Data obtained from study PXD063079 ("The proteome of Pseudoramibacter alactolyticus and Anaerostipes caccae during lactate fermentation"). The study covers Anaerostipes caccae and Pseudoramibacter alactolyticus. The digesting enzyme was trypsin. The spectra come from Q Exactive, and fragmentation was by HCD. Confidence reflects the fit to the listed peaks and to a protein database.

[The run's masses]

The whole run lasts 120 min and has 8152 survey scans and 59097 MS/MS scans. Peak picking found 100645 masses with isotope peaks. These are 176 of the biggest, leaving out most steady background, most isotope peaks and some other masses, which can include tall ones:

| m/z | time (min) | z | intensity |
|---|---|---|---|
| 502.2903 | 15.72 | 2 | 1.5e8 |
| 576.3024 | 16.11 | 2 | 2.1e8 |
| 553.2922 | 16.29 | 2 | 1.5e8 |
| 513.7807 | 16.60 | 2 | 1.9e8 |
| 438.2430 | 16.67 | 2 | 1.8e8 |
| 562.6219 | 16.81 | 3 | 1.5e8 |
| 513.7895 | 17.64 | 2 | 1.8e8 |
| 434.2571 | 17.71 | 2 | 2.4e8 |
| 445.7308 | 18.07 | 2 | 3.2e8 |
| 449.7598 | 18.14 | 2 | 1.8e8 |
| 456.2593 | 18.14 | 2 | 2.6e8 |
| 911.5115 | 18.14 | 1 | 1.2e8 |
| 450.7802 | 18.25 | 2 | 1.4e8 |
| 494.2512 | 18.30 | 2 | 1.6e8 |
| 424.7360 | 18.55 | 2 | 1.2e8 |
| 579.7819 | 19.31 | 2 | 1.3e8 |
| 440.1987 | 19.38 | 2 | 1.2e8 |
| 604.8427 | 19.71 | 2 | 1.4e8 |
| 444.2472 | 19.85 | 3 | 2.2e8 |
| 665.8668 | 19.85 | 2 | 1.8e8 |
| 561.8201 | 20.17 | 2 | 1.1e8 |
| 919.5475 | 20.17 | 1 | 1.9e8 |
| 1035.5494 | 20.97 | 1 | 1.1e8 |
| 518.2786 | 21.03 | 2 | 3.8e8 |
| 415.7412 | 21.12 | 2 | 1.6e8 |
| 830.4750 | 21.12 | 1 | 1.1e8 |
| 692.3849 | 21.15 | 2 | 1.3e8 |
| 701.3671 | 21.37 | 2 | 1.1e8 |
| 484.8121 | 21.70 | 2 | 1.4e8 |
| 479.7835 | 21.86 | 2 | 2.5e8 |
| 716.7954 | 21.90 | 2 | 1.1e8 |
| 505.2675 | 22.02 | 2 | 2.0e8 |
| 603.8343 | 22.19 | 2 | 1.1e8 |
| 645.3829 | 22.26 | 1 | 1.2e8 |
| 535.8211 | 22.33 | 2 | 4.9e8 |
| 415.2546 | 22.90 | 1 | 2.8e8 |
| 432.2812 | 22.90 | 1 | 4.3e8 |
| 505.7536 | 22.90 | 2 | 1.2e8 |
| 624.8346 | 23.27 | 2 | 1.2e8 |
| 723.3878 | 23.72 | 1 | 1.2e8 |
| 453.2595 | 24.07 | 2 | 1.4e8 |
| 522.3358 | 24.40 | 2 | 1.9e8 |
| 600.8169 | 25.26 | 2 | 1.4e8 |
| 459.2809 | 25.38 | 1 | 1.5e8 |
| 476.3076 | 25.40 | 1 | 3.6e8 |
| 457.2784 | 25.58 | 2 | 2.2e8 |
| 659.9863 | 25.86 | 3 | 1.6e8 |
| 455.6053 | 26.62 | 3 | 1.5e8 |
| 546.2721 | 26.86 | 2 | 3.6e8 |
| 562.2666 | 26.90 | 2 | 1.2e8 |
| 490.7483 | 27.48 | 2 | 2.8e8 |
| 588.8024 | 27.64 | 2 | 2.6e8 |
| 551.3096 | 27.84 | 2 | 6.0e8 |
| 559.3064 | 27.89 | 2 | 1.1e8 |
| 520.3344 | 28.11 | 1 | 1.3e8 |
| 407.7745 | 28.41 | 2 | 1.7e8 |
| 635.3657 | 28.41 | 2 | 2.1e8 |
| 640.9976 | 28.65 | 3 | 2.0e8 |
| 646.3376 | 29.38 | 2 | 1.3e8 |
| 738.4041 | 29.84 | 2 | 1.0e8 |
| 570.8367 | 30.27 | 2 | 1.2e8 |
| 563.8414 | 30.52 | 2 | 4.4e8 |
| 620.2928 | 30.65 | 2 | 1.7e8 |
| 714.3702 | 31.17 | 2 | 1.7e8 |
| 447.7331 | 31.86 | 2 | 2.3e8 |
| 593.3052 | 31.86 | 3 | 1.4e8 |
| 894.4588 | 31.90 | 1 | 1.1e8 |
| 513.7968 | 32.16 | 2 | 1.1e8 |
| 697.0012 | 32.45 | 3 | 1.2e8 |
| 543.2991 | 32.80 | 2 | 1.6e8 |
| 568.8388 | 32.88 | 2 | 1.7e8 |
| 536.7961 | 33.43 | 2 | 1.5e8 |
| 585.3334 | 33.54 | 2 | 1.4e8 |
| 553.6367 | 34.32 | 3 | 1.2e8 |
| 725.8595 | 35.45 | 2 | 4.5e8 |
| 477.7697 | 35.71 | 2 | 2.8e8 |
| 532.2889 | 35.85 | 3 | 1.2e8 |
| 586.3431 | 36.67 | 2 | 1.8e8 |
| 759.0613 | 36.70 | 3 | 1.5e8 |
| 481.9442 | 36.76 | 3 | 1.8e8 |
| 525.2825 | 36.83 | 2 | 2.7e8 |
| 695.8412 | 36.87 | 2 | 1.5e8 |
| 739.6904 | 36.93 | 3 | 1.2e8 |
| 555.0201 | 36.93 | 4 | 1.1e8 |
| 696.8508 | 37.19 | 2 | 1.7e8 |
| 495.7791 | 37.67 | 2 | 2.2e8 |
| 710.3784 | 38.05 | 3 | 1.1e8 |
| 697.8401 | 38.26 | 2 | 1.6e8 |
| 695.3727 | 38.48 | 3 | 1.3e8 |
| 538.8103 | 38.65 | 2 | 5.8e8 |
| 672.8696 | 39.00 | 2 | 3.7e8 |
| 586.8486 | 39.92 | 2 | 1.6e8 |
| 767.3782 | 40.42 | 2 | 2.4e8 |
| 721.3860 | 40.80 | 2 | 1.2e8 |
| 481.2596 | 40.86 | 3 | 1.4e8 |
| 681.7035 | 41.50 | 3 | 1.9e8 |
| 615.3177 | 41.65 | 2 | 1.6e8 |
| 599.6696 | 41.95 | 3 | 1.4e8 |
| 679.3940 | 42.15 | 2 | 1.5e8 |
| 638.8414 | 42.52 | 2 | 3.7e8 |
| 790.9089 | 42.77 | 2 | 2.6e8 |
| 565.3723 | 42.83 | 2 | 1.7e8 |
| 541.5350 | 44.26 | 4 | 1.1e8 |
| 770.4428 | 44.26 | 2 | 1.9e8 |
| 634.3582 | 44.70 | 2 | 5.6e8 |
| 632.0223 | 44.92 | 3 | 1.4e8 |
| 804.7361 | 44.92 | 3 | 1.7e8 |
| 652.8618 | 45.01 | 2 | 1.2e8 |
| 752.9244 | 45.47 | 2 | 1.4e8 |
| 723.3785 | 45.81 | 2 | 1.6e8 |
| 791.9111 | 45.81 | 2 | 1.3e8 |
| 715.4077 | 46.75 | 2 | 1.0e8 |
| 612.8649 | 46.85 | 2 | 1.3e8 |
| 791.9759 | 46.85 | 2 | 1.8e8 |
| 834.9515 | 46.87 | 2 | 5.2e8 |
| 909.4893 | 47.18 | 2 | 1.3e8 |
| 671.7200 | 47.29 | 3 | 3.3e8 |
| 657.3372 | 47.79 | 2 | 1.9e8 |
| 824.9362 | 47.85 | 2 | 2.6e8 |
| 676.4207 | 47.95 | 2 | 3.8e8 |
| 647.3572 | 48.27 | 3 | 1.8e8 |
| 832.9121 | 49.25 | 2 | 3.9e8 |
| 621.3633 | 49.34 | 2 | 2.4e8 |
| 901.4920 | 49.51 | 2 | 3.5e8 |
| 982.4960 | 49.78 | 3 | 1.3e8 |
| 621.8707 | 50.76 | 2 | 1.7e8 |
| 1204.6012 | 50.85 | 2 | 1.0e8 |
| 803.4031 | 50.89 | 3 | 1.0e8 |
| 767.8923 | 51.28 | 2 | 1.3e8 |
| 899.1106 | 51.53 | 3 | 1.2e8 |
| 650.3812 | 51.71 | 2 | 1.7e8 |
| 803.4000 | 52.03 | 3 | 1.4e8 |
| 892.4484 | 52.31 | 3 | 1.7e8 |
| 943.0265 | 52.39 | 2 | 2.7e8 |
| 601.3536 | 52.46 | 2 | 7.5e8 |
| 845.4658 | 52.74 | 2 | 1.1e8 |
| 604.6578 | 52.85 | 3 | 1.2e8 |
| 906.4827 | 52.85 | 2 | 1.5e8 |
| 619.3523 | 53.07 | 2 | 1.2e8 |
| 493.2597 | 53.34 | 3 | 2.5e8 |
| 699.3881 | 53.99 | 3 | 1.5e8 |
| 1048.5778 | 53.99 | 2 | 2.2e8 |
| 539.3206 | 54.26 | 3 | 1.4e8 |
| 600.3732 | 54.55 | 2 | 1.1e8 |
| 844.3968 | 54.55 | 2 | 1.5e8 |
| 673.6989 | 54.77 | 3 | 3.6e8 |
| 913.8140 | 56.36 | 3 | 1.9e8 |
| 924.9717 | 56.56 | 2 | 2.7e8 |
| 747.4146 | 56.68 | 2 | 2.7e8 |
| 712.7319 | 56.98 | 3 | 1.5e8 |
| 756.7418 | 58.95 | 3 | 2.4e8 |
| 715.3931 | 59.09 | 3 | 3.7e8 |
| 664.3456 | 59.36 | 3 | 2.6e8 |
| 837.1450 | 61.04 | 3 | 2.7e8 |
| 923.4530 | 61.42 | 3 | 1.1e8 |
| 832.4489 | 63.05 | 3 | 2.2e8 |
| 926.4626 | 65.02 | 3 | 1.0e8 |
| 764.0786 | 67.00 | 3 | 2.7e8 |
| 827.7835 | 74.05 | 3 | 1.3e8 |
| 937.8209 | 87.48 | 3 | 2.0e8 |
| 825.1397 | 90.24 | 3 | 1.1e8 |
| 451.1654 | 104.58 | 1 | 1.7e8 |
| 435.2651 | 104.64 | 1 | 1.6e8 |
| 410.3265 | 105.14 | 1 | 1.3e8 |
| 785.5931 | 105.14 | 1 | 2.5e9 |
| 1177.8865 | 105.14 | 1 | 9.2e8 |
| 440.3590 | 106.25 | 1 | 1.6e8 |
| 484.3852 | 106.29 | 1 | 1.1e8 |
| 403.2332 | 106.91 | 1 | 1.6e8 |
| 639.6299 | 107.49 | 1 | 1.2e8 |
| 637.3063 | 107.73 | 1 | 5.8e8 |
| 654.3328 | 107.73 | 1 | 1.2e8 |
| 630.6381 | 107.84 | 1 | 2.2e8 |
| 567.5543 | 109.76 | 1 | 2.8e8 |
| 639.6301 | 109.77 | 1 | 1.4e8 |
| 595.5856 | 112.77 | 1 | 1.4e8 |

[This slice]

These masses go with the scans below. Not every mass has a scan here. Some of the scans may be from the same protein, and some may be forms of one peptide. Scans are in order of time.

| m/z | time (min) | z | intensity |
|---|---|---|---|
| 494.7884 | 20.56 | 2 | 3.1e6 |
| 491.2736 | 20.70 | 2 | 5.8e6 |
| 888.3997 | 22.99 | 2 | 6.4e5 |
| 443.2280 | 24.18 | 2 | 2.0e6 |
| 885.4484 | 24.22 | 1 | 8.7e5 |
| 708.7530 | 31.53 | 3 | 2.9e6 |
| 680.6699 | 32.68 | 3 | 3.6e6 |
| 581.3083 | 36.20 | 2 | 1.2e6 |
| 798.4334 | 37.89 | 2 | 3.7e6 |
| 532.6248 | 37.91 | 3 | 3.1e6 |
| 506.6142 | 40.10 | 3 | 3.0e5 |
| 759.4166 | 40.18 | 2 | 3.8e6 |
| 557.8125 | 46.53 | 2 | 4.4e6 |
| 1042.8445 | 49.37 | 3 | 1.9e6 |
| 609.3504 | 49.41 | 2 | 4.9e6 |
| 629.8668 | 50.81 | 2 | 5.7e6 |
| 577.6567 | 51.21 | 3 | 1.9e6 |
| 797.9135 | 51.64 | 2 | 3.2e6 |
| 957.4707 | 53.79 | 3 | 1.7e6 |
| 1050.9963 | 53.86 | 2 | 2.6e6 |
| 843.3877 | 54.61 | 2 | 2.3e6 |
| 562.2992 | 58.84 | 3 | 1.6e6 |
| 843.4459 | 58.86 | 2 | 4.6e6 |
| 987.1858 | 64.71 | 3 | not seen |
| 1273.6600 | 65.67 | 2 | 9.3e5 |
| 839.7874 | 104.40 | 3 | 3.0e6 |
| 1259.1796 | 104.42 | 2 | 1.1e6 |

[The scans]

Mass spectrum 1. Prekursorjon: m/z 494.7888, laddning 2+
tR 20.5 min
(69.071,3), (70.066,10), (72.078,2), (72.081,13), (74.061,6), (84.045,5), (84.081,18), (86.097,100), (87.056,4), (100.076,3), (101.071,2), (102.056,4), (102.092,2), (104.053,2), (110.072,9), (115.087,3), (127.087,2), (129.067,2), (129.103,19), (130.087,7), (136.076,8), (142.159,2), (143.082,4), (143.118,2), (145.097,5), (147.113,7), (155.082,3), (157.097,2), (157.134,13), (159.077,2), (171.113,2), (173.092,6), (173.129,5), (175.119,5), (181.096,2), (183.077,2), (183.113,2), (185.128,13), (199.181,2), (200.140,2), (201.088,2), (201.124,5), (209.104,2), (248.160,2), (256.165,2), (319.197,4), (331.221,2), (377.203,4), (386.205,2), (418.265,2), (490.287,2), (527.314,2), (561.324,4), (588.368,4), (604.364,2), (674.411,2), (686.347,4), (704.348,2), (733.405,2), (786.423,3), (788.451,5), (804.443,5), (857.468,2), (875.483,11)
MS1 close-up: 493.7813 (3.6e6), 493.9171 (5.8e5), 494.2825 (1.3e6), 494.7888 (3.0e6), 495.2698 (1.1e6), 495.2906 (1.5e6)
Putative peptide: ISNLALTEK (prob. 99%)
Identified fragments:
74.061 immonium T
84.045 immonium E-H2O
84.081 immonium K-NH3
86.097 immonium L/I
87.056 immonium N
102.056 immonium E
129.103 y1-H2O
130.087 y1-NH3
147.113 y1
157.134 int(LA-CO)
173.129 a2
183.113 b2-H2O
185.128 int(LA)
201.124 b2
377.203 y3
386.205 int(SNLA)
490.287 y4
561.324 y5
674.411 y6
788.451 y7
857.468 y8-H2O
875.483 y8

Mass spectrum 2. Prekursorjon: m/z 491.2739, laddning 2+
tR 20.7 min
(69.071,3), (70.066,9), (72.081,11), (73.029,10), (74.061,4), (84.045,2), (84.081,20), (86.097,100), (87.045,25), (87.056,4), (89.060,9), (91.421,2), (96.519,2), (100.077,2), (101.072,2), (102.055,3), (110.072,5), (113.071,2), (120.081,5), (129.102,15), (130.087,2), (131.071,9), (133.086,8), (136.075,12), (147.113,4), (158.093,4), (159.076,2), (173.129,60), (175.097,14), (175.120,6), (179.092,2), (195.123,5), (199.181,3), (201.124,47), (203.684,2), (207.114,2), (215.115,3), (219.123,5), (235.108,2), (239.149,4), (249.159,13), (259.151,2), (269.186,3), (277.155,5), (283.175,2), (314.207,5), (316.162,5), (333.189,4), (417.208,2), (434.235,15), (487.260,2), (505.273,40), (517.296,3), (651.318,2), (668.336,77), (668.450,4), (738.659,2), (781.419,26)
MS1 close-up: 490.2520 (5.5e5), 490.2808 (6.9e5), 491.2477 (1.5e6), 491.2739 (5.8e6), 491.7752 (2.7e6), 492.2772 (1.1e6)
Putative peptide: SLIYATTGR (prob. 99%)
Identified fragments:
74.061 immonium T
86.097 immonium L/I
136.075 immonium Y
158.093 y1-NH3
159.076 int(TG)
173.129 a2
175.120 y1
201.124 b2
207.114 int(YA-CO)
215.115 y2-NH3
235.108 int(YA)
249.159 int(IY-CO)
277.155 int(IY)
314.207 b3
316.162 y3-NH3
333.189 y3
417.208 y4-NH3
434.235 y4
487.260 y5-H2O
505.273 y5
668.336 y6
781.419 y7

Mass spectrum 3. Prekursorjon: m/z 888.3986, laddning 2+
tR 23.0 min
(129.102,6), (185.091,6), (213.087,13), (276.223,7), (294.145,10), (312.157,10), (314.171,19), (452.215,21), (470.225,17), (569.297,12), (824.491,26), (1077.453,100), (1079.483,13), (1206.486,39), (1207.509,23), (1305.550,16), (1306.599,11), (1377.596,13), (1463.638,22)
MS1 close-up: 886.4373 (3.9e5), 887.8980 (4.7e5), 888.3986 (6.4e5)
Putative peptide: DPVSAVEPSNC[Carbamidomethyl]INC[Carbamidomethyl]GR as its M+1 isotope (prob. 90%)
Identified fragments:
185.091 a2
213.087 b2
294.145 b3-H2O
312.157 b3
452.215 b5-H2O
470.225 b5
569.297 b6
1077.453 y9
1206.486 y10
1305.550 y11
1463.638 y13

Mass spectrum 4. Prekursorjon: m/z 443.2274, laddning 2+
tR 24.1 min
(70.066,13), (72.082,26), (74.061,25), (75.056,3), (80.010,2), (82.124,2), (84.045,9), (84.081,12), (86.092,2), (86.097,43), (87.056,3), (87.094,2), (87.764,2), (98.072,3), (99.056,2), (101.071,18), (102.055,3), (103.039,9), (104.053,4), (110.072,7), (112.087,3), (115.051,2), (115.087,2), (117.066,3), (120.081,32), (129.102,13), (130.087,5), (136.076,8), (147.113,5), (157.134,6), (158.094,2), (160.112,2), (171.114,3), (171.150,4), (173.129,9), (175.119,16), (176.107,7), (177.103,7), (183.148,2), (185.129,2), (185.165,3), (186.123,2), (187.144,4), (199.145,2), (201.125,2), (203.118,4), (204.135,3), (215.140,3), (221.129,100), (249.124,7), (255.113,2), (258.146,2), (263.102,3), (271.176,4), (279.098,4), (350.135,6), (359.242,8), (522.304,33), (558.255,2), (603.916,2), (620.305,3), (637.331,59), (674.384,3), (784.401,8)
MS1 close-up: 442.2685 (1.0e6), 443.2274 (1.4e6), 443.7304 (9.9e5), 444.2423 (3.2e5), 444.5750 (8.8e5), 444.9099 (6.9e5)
Putative peptide: TFDYAIR (prob. 99%)
Identified fragments:
74.061 a1
86.097 immonium L/I
112.087 immonium R-NH3
120.081 immonium F
136.076 immonium Y
157.134 int(AI-CO)
158.094 y1-NH3
175.119 y1
185.129 int(AI)
221.129 a2
249.124 b2
263.102 int(FD)
271.176 y2-NH3
279.098 int(DY)
350.135 int(DYA)
359.242 y3
522.304 y4
620.305 y5-NH3
637.331 y5
784.401 y6

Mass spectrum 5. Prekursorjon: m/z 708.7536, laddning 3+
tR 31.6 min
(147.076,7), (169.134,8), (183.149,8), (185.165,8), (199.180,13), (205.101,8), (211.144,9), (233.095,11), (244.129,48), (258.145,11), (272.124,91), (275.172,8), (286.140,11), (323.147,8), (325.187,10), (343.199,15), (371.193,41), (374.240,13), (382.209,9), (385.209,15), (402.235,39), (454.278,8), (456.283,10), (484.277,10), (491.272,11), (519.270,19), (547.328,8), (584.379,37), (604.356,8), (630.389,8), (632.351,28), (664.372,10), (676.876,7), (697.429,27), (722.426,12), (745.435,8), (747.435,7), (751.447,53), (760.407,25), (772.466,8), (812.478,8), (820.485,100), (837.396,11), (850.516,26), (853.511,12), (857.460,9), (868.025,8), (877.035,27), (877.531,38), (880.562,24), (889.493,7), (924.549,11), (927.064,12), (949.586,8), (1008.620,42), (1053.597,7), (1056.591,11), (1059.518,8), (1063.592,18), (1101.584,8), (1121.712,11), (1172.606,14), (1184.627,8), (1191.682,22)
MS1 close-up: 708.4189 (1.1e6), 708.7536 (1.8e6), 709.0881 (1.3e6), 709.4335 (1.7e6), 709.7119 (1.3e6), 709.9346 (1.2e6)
Putative peptide: GDVVLPVGQHIGAPAKPIVQK as its M+1 isotope (prob. 99%)
Identified fragments:
183.149 int(LP-CO)
211.144 int(LP)
244.129 a3
258.145 y2-NH3
272.124 b3
275.172 y2
323.147 int(GQH)
343.199 a4
371.193 b4
374.240 y3
382.209 int(PVGQ)
456.283 a5
484.277 b5
519.270 int(PVGQH)
584.379 y5
632.351 int(PVGQHI)
722.426 y14 2+
820.485 y16 2+
877.035 y17 2+
877.531 y17 2+ M+1
880.562 y8
1008.620 y10
1121.712 y11

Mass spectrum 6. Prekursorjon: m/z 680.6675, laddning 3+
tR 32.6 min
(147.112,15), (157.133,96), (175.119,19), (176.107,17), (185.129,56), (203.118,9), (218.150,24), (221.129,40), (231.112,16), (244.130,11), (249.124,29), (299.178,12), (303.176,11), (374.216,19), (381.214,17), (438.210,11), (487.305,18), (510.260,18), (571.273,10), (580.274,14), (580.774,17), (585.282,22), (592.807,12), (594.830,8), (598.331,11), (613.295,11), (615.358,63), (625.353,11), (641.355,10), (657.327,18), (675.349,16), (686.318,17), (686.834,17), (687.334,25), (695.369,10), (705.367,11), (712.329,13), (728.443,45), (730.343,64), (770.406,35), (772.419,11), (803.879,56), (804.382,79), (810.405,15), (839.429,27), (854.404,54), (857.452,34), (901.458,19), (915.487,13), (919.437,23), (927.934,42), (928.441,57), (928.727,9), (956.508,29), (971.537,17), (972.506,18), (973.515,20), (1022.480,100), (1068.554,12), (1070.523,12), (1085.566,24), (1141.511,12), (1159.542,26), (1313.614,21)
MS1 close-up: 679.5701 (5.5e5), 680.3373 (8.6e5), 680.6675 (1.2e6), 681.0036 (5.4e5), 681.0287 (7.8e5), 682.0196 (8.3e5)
Putative peptide: ALFTFSGGVHPDDGKEYAK as its M+1 isotope (prob. 99%)
Identified fragments:
147.112 y1
157.133 a2
185.129 b2
218.150 y2
221.129 int(FT-CO)
231.112 int(FT-H2O)
249.124 int(FT)
381.214 y3
510.260 y4
571.273 y10-H2O 2+
580.274 y10 2+
580.774 y10 2+ M+1
686.834 y13 2+
687.334 y13 2+ M+1
695.369 y6
730.343 y14 2+
803.879 y15 2+
804.382 y15 2+ M+1
810.405 y7
854.404 y16 2+
919.437 y17-NH3 2+
927.934 y17 2+
928.441 y17 2+ M+1
1022.480 y9
1141.511 y10-H2O
1159.542 y10

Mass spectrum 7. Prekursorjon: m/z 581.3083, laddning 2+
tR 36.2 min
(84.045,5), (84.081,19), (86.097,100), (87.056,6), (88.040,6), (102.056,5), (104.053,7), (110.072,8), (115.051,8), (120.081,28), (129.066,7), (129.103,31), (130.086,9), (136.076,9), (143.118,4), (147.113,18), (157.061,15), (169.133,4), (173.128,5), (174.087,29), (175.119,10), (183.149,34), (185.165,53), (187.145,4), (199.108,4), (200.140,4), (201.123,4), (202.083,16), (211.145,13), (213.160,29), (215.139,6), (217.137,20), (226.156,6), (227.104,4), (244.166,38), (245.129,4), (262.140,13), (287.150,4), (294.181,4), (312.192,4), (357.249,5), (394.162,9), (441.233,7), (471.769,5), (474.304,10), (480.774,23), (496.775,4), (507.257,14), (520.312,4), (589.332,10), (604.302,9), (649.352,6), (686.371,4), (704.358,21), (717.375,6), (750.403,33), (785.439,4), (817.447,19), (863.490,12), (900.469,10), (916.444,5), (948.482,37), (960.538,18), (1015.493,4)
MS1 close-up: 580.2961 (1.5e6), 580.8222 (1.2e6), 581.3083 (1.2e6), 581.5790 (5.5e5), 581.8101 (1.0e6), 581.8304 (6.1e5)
Putative peptide: NSPITEYLPK (prob. 90%)
Identified fragments:
84.045 immonium E-H2O
84.081 immonium K-NH3
86.097 immonium L/I
87.056 a1
102.056 immonium E
129.103 y1-H2O
130.086 y1-NH3
136.076 immonium Y
147.113 y1
174.087 a2
202.083 b2
226.156 y2-H2O
244.166 y2
294.181 int(PIT-H2O)
312.192 int(PIT)
357.249 y3
394.162 int(TEY)
441.233 int(PITE)
471.769 y8-H2O 2+
480.774 y8 2+
520.312 y4
604.302 int(PITEY)
649.352 y5
750.403 y6
863.490 y7
960.538 y8

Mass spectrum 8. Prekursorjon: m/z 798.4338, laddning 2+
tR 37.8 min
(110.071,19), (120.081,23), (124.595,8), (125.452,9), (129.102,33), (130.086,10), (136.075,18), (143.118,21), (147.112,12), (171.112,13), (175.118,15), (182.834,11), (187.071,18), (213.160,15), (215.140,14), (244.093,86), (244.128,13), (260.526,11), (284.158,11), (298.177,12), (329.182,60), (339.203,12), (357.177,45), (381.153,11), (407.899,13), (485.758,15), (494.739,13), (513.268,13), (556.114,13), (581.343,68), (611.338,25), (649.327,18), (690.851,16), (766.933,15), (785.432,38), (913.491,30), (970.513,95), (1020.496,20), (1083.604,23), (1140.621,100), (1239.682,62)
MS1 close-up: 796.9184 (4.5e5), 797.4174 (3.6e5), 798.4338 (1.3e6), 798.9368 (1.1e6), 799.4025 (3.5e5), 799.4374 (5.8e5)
Putative peptide: DAGIVGLGGAGFPTHVK (prob. 99%)
Identified fragments:
110.071 immonium H
120.081 immonium F
129.102 y1-H2O
130.086 y1-NH3
143.118 int(GI-CO)
147.112 y1
171.112 int(GI)
187.071 b2
213.160 int(IV)
244.093 b3
329.182 a4
357.177 b4
485.758 y10 2+
513.268 b6
581.343 y5
611.338 y13-H2O 2+
785.432 y7
913.491 y9
970.513 y10
1083.604 y11
1140.621 y12
1239.682 y13

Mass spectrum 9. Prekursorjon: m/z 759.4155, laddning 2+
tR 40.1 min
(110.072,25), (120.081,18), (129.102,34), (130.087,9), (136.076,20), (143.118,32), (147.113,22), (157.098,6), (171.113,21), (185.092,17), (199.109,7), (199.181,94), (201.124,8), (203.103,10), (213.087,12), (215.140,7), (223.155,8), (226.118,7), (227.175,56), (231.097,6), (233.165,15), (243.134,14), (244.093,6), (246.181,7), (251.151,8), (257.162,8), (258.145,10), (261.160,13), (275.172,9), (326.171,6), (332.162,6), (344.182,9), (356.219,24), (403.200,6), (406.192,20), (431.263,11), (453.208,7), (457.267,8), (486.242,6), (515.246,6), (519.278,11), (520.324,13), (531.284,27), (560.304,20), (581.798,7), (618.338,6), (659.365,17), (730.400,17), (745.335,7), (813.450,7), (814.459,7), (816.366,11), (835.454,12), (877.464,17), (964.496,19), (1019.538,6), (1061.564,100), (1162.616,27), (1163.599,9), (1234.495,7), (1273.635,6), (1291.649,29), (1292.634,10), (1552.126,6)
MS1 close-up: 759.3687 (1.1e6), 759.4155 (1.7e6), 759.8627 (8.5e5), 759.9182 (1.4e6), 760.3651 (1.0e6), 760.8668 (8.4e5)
Putative peptide: ILETPSFAVENAVK (prob. 99%)
Identified fragments:
120.081 immonium F
129.102 y1-H2O
130.087 y1-NH3
143.118 int(AV-CO)
147.113 y1
157.098 int(PS-CO)
171.113 int(AV)
185.092 int(PS)
199.109 int(TP)
199.181 a2
203.103 int(ET-CO)
213.087 int(ET-H2O)
215.140 int(LE-CO)
227.175 b2
231.097 int(ET)
243.134 int(LE)
244.093 int(EN)
246.181 y2
326.171 int(LET-H2O)
332.162 int(PSF)
344.182 int(LET)
356.219 b3
403.200 int(PSFA)
431.263 y4
457.267 b4
531.284 y10 2+
560.304 y5
581.798 y11 2+
659.365 y6
730.400 y7
877.464 y8
964.496 y9
1061.564 y10
1162.616 y11
1273.635 y12-H2O
1291.649 y12

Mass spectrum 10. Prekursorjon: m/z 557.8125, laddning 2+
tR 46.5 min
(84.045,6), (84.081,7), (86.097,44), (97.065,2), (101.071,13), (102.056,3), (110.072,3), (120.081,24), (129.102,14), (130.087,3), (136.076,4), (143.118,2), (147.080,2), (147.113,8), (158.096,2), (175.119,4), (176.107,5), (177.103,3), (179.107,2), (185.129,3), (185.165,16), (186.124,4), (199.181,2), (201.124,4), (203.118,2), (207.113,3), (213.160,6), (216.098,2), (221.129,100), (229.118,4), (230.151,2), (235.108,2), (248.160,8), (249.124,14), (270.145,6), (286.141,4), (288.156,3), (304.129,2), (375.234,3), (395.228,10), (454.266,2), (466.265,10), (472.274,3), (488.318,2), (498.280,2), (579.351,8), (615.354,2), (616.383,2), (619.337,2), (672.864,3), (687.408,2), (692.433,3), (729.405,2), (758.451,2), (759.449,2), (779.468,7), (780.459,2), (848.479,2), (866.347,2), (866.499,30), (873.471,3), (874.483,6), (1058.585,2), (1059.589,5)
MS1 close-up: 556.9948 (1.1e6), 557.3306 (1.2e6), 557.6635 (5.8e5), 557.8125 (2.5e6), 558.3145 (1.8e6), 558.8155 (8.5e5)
Putative peptide: TFSSLLAFTK (prob. 99%)
Identified fragments:
84.081 immonium K-NH3
86.097 immonium L/I
120.081 immonium F
129.102 y1-H2O
130.087 y1-NH3
147.113 y1
185.129 int(LA)
201.124 int(SL)
207.113 int(FS-CO)
221.129 a2
230.151 y2-H2O
235.108 int(FS)
248.160 y2
249.124 b2
270.145 int(SSL-H2O)
288.156 int(SSL)
395.228 y3
466.265 y4
498.280 y9-H2O 2+
579.351 y5
692.433 y6
779.468 y7
848.479 y8-H2O
866.499 y8

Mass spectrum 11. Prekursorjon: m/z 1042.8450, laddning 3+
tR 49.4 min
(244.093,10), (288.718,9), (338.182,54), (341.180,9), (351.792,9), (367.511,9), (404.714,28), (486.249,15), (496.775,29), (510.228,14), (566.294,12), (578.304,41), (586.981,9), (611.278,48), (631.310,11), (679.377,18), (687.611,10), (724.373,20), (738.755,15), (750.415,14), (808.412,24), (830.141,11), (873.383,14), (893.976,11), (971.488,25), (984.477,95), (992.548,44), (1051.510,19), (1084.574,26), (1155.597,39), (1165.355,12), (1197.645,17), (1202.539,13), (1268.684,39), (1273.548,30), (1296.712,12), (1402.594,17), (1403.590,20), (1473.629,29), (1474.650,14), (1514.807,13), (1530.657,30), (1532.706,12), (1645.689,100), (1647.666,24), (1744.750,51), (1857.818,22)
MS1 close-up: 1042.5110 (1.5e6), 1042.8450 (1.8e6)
Putative peptide: LAPKDPGAIEYIIVN[Deamidated]GAEC[Carbamidomethyl]EPYITGDYR as its M+1 isotope (prob. 90%)
Identified fragments:
244.093 int(N[Deamidated]GA)
338.182 y2
341.180 int(PKD)
496.775 b10 2+
510.228 y4
566.294 int(PKDPGA)
578.304 b11 2+
611.278 y5
631.310 int(PGAIEY)
679.377 b7
724.373 y6
750.415 b8
984.477 y8
992.548 b10
1155.597 b11
1268.684 b12
1273.548 y10
1402.594 y11
1403.590 y11 M+1
1473.629 y12
1530.657 y13
1645.689 y14
1744.750 y15
1857.818 y16

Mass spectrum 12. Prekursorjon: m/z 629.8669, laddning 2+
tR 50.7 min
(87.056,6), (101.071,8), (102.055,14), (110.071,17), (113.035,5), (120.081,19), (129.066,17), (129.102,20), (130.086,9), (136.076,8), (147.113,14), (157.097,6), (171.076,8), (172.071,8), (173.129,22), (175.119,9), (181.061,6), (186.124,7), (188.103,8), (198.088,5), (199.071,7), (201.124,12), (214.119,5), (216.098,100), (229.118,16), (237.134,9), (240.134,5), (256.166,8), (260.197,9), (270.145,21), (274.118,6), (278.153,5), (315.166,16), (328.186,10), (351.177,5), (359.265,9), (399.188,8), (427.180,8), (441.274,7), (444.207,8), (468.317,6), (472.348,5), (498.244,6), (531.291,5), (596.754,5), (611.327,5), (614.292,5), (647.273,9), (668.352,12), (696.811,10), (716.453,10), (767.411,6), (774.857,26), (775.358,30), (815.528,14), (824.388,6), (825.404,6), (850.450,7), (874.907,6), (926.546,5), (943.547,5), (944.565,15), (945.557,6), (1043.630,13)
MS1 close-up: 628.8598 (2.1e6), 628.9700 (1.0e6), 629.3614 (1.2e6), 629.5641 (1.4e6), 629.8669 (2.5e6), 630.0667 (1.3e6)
Putative peptide: EVVRMGDIVLK (prob. 80%)
Identified fragments:
102.055 a1
129.102 y1-H2O
130.086 y1-NH3
147.113 y1
201.124 a2
229.118 b2
260.197 y2
328.186 b3
359.265 y3
472.348 y4

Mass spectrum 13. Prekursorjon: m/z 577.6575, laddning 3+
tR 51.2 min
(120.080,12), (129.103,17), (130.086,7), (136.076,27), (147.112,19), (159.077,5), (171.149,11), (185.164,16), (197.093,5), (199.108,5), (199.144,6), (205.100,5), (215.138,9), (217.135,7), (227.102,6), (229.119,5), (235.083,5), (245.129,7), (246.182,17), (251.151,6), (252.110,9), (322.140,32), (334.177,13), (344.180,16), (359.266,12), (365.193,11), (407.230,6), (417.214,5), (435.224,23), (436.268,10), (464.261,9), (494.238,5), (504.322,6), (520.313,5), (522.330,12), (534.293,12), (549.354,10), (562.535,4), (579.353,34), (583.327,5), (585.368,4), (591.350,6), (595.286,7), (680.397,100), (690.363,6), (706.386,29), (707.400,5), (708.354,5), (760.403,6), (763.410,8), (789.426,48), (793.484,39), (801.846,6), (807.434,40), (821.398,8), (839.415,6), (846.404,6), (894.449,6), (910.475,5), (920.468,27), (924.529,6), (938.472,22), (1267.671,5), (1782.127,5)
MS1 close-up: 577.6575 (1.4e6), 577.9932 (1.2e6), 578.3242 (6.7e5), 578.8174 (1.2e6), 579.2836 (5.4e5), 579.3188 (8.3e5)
Putative peptide: VINHLETMITGYLVK (prob. 99%)
Identified fragments:
129.103 y1-H2O
130.086 y1-NH3
136.076 immonium Y
147.112 y1
159.077 int(TG)
185.164 a2
215.138 int(IT)
246.182 y2
251.151 int(HL)
252.110 int(NH)
322.140 int(TGY)
334.177 int(GYL)
344.180 int(LET)
359.266 y3
365.193 int(INH)
435.224 int(ITGY)
436.268 a4
464.261 b4
494.238 int(NHLE)
504.322 y4-H2O
522.330 y4
579.353 y5
680.397 y6
706.386 b6
789.426 b7-H2O
793.484 y7
807.434 b7
910.475 a8
920.468 b8-H2O
924.529 y8
938.472 b8

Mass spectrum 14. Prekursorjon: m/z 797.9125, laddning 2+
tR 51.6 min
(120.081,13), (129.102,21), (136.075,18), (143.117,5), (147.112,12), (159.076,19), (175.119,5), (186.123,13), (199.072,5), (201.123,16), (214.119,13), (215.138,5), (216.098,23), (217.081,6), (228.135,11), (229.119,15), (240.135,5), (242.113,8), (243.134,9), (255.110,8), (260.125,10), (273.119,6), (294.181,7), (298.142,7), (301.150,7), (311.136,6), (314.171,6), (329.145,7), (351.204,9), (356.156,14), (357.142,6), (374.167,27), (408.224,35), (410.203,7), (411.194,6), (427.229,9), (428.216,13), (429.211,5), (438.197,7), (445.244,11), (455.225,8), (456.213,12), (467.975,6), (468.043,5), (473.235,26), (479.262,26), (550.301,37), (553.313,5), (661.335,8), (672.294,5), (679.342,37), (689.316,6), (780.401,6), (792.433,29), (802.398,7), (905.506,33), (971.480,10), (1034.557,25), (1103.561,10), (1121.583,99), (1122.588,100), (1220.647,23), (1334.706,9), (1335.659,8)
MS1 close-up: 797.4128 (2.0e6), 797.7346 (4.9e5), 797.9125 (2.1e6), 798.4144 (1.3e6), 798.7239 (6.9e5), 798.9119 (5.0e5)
Putative peptide: TGTNVSELIEAAGGFK as its M+1 isotope (prob. 99%)
Identified fragments:
120.081 immonium F
129.102 y1-H2O
147.112 y1
159.076 b2
186.123 int(NV-CO)
199.072 int(SE-H2O)
214.119 int(NV)
215.138 int(EL-CO)
216.098 int(TN)
217.081 int(SE)
242.113 b3-H2O
243.134 int(EL)
255.110 int(GTN-H2O)
260.125 b3
273.119 int(GTN)
294.181 y2
301.150 int(NVS)
314.171 int(IEA)
329.145 int(EAAG)
351.204 y3
356.156 b4-H2O
357.142 b4-NH3
374.167 b4
408.224 y4
445.244 a5
455.225 b5-H2O
456.213 b5-NH3
473.235 b5
479.262 y5
550.301 y6
661.335 y7-H2O
672.294 b7-NH3
679.342 y7
689.316 b7
792.433 y8
802.398 b8
905.506 y9
1034.557 y10
1103.561 y11-H2O
1121.583 y11
1122.588 y11 M+1
1220.647 y12
1334.706 y13

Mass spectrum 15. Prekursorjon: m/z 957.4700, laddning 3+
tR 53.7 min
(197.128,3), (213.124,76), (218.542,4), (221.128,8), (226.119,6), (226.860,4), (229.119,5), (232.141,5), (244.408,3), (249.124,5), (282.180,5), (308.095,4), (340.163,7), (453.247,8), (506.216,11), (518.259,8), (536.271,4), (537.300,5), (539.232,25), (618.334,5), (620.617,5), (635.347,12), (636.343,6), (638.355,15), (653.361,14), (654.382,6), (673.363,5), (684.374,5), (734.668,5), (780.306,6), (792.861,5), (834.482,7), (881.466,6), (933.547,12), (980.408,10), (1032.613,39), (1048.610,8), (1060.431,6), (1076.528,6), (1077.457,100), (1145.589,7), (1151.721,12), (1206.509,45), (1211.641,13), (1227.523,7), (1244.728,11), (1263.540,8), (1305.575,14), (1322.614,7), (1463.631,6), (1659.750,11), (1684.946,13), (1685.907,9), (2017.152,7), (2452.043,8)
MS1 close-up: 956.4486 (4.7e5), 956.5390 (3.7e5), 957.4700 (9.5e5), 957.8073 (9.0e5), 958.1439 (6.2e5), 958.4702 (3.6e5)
Putative peptide: TFSSLLAFTKDPVSAVEPSNC[Carbamidomethyl]INC[Carbamidomethyl]GR (prob. 90%)
Identified fragments:
197.128 int(PV)
221.128 a2
229.119 int(VE)
232.141 y2
249.124 b2
506.216 y4
518.259 b5-H2O
536.271 b5
539.232 y9 2+
980.408 y8
1060.431 y9-NH3
1077.457 y9
1206.509 y10
1211.641 b11
1305.575 y11
1463.631 y13
1659.750 y15

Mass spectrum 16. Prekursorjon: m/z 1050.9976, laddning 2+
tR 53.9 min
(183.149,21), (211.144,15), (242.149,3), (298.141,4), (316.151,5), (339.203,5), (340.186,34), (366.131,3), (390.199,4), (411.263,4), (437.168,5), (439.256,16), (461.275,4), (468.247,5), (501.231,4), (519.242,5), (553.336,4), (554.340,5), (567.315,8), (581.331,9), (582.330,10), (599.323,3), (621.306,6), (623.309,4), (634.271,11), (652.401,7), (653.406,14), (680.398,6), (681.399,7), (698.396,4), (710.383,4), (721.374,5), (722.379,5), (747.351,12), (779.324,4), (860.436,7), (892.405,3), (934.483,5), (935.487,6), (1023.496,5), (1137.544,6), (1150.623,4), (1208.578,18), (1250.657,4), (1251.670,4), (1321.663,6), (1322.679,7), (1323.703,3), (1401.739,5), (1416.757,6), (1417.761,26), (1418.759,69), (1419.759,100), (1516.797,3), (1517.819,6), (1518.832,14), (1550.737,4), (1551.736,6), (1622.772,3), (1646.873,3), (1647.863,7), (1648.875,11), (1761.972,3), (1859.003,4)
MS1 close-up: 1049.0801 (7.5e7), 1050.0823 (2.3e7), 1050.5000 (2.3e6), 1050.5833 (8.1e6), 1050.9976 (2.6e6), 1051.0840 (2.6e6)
Putative peptide: ISDYADNIANYIIDENEK as its M+1 isotope (prob. 99%)
Identified fragments:
298.141 b3-H2O
316.151 b3
390.199 y3
501.231 y4-H2O
519.242 y4
634.271 y5
747.351 y6
779.324 b7
860.436 y7
892.405 b8
1023.496 y8
1137.544 y9
1208.578 y10
1321.663 y11
1550.737 y13
1551.736 y13 M+1

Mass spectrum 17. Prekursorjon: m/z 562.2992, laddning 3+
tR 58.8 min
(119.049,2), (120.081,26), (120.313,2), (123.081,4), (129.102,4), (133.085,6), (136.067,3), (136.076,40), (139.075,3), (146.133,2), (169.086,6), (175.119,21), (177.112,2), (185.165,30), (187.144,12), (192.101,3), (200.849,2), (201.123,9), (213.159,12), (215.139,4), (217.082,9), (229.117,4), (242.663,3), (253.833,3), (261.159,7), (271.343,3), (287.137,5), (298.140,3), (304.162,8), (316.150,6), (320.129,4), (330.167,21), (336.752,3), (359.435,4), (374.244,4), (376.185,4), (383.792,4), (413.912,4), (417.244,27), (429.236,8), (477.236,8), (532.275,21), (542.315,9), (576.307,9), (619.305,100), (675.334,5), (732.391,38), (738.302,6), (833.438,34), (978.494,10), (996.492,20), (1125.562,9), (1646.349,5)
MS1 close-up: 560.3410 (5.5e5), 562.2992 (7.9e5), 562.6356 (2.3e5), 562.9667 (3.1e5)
Putative peptide: IVTDLFYTISDIER (prob. 99%)
Identified fragments:
120.081 immonium F
136.076 immonium Y
175.119 y1
185.165 a2
187.144 int(TI-CO)
201.123 int(VT)
213.159 b2
215.139 int(TI)
217.082 int(TD)
229.117 int(DL)
261.159 int(LF)
287.137 y2-NH3
298.140 int(VTD-H2O)
304.162 y2
316.150 int(VTD)
330.167 int(TDL)
376.185 int(DLF)
417.244 y3
429.236 b4
477.236 int(TDLF)
532.275 y4
542.315 b5
619.305 y5
732.391 y6
833.438 y7
978.494 y8-H2O
996.492 y8
1125.562 y9-H2O

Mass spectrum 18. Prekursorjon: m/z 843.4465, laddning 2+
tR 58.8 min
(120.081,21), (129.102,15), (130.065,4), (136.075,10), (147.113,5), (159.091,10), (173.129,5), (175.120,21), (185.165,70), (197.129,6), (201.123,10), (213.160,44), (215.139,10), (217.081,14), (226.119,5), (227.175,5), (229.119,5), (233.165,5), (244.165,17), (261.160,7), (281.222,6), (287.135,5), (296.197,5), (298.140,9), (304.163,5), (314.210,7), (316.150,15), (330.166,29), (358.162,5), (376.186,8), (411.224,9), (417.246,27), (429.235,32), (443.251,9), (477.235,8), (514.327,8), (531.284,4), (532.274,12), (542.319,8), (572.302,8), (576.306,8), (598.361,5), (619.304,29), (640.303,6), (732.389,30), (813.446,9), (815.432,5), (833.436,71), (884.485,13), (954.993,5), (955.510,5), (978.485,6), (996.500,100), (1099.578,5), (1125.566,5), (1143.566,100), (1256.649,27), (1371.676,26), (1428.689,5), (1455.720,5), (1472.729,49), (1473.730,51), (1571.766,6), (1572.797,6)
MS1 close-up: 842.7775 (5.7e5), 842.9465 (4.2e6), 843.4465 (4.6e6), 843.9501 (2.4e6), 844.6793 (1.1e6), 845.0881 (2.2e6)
Putative peptide: IVTDLFYTISDIER as its M+1 isotope (prob. 99%)
Identified fragments:
120.081 immonium F
136.075 immonium Y
173.129 int(VT-CO)
175.120 y1
185.165 a2
197.129 int(TI-H2O)
201.123 int(VT)
213.160 b2
215.139 int(TI)
217.081 int(TD)
229.119 int(DL)
233.165 int(LF-CO)
261.160 int(LF)
287.135 y2-NH3
296.197 b3-H2O
298.140 int(VTD-H2O)
304.163 y2
314.210 b3
316.150 int(VTD)
330.166 int(TDL)
358.162 int(DIE)
376.186 int(DLF)
411.224 b4-H2O
417.246 y3
429.235 b4
477.235 int(TDLF)
514.327 a5
532.274 y4
542.319 b5
619.304 y5
732.389 y6
815.432 y7-H2O
833.436 y7
978.485 y8-H2O
996.500 y8
1125.566 y9-H2O
1143.566 y9
1256.649 y10
1371.676 y11
1472.729 y12
1473.730 y12 M+1

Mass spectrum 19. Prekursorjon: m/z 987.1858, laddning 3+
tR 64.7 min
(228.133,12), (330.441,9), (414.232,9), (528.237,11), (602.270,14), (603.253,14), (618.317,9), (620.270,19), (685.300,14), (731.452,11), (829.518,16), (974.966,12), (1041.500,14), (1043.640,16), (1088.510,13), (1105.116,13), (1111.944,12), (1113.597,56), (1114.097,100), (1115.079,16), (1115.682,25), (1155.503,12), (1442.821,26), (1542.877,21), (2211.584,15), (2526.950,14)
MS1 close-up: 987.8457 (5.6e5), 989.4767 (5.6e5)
Putative peptide: AINSSM[Oxidation]LPADAGC[Carbamidomethyl]IVDNVATIVAVKDAVK as its M+1 isotope (prob. 60%)
Identified fragments:
414.232 y4-H2O
602.270 b6-H2O
603.253 b6-NH3
620.270 b6
829.518 y8
1043.640 y10
1113.597 y22 2+
1114.097 y22 2+ M+1
1442.821 y14

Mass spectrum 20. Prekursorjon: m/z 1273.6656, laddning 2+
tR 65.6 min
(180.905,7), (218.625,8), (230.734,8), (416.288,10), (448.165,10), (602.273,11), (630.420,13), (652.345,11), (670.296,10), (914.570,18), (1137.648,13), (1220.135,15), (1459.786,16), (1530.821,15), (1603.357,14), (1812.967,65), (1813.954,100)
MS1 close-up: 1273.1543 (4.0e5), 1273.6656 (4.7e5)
Putative peptide: AINSSM[Oxidation]LPADAGC[Carbamidomethyl]IVDNVATIVAVK as its M+1 isotope (prob. 40%); or AINSSM[Oxidation]LPADAGC[Carbamidomethyl]IVDN[Deamidated]VATIVAVK (prob. 15%)
The extra dalton could be deamidation or an isotope peak.
Identified fragments for the leading candidate:
416.288 y4
630.420 y6
914.570 y9
1812.967 y18

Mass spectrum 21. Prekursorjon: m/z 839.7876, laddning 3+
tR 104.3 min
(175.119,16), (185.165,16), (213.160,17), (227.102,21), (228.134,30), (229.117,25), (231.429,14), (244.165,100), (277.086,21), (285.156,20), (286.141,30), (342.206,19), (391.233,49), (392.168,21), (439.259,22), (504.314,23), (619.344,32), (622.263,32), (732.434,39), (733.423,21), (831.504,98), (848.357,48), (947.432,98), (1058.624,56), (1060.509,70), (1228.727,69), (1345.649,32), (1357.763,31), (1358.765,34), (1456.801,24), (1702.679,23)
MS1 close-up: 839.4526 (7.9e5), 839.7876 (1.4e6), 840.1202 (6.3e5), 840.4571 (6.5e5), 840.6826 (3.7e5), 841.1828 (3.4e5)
Putative peptide: IMM[Oxidation]ETPEVLVEGLNIVLDLFPK as its M+1 isotope (prob. 65%); or IM[Oxidation]METPEVLVEGLNIVLDLFPK as its M+1 isotope (prob. 30%)
The site of the modification is ambiguous.
Identified fragments for the leading candidate:
185.165 int(VL-CO)
213.160 int(VL)
227.102 int(PE)
228.134 int(LN)
229.117 int(EV)
244.165 y2
277.086 int(M[Oxidation]E)
285.156 int(GLN)
286.141 int(VEG)
342.206 int(EVL)
391.233 y3
392.168 b3
439.259 int(PEVL)
504.314 y4
619.344 y5
622.263 b5
732.434 y6
831.504 y7
848.357 b7
947.432 b8
1058.624 y9
1060.509 b9
1228.727 y11
1345.649 b12
1357.763 y12
1358.765 y12 M+1

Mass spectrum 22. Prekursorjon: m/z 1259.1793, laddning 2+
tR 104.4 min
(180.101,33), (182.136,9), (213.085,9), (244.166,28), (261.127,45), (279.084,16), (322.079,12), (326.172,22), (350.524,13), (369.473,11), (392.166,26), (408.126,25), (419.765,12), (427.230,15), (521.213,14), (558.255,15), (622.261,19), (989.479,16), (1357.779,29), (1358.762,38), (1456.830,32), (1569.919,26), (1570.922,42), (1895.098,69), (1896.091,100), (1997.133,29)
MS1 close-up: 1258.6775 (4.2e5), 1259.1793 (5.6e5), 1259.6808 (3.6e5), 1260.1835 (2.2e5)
Putative peptide: IM[Oxidation]METPEVLVEGLNIVLDLFPK as its M+1 isotope (prob. 85%)
Identified fragments:
244.166 y2
261.127 b2
279.084 int(M[Oxidation]M)
326.172 int(PEV)
392.166 b3
408.126 int(M[Oxidation]ME)
521.213 b4
558.255 b5-CH4SO
622.261 b5
1357.779 y12
1456.830 y13
1569.919 y14
1570.922 y14 M+1
1895.098 y17
1896.091 y17 M+1

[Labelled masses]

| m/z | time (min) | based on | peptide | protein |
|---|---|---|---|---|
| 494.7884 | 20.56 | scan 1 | ISNLALTEK | Na/Pi-cotransporter II-like protein (B0MGD4) |
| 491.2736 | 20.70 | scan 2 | SLIYATTGR | rnfC |
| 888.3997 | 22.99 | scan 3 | DPVSAVEPSNC[Carbamidomethyl]INC[Carbamidomethyl]GR as its M+1 isotope | rnfC |
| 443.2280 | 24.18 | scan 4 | TFDYAIR | Na/Pi-cotransporter II-like protein (B0MGD4) |
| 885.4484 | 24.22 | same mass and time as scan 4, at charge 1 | TFDYAIR | Na/Pi-cotransporter II-like protein (B0MGD4) |
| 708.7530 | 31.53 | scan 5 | GDVVLPVGQHIGAPAKPIVQK as its M+1 isotope | rnfC |
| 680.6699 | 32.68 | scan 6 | ALFTFSGGVHPDDGKEYAK as its M+1 isotope | rnfC |
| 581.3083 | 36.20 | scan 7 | NSPITEYLPK | rnfC |
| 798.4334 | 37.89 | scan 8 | DAGIVGLGGAGFPTHVK | rnfC |
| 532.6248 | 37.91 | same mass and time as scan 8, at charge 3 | DAGIVGLGGAGFPTHVK | rnfC |
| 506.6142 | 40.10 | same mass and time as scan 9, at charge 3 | ILETPSFAVENAVK | Na/Pi-cotransporter II-like protein (B0MGD4) |
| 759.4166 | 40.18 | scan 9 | ILETPSFAVENAVK | Na/Pi-cotransporter II-like protein (B0MGD4) |
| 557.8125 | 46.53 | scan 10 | TFSSLLAFTK | rnfC |
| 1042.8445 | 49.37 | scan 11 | LAPKDPGAIEYIIVN[Deamidated]GAEC[Carbamidomethyl]EPYITGDYR as its M+1 isotope | rnfC |
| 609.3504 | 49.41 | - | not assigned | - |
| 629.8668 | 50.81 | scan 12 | EVVRMGDIVLK (uncertain) | Na/Pi-cotransporter II-like protein (B0MGD4), if the peptide is right |
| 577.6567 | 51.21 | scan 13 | VINHLETMITGYLVK | Na/Pi-cotransporter II-like protein (B0MGD4) |
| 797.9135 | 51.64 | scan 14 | TGTNVSELIEAAGGFK as its M+1 isotope | rnfC |
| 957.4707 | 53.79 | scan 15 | TFSSLLAFTKDPVSAVEPSNC[Carbamidomethyl]INC[Carbamidomethyl]GR | rnfC |
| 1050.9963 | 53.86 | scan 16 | ISDYADNIANYIIDENEK as its M+1 isotope | Na/Pi-cotransporter II-like protein (B0MGD4) |
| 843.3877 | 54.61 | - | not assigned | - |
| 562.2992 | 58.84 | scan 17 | IVTDLFYTISDIER | Na/Pi-cotransporter II-like protein (B0MGD4) |
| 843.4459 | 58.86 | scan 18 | IVTDLFYTISDIER as its M+1 isotope | Na/Pi-cotransporter II-like protein (B0MGD4) |
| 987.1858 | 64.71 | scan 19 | AINSSM[Oxidation]LPADAGC[Carbamidomethyl]IVDNVATIVAVKDAVK as its M+1 isotope (uncertain) | rnfC, if the peptide is right |
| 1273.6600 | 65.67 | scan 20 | AINSSM[Oxidation]LPADAGC[Carbamidomethyl]IVDNVATIVAVK as its M+1 isotope (only a guess) | rnfC, if the peptide is right |
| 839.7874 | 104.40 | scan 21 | IMM[Oxidation]ETPEVLVEGLNIVLDLFPK as its M+1 isotope (site uncertain) | rnfC |
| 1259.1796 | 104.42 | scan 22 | IM[Oxidation]METPEVLVEGLNIVLDLFPK as its M+1 isotope | rnfC |

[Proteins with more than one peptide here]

- Scans 1, 4, 9, 13, 16, 17 and 18: 6 peptides of Na/Pi-cotransporter II-like protein (ANACAC_02645, B0MGD4, Anaerostipes caccae). These scans cover residues 352-365, 404-427, 431-444, 484-490 and 548-565 of its 565 residues. Scan 12 may belong here too.
- Scans 2, 3, 5, 6, 7, 8, 10, 11, 14, 15, 21 and 22: 11 peptides of Ion-translocating oxidoreductase complex subunit C (rnfC, B0MDN1, Anaerostipes caccae). These scans cover residues 2-51, 129-195, 239-247, 303-318 and 345-370 of its 438 residues. Scans 19 and 20 may belong here too.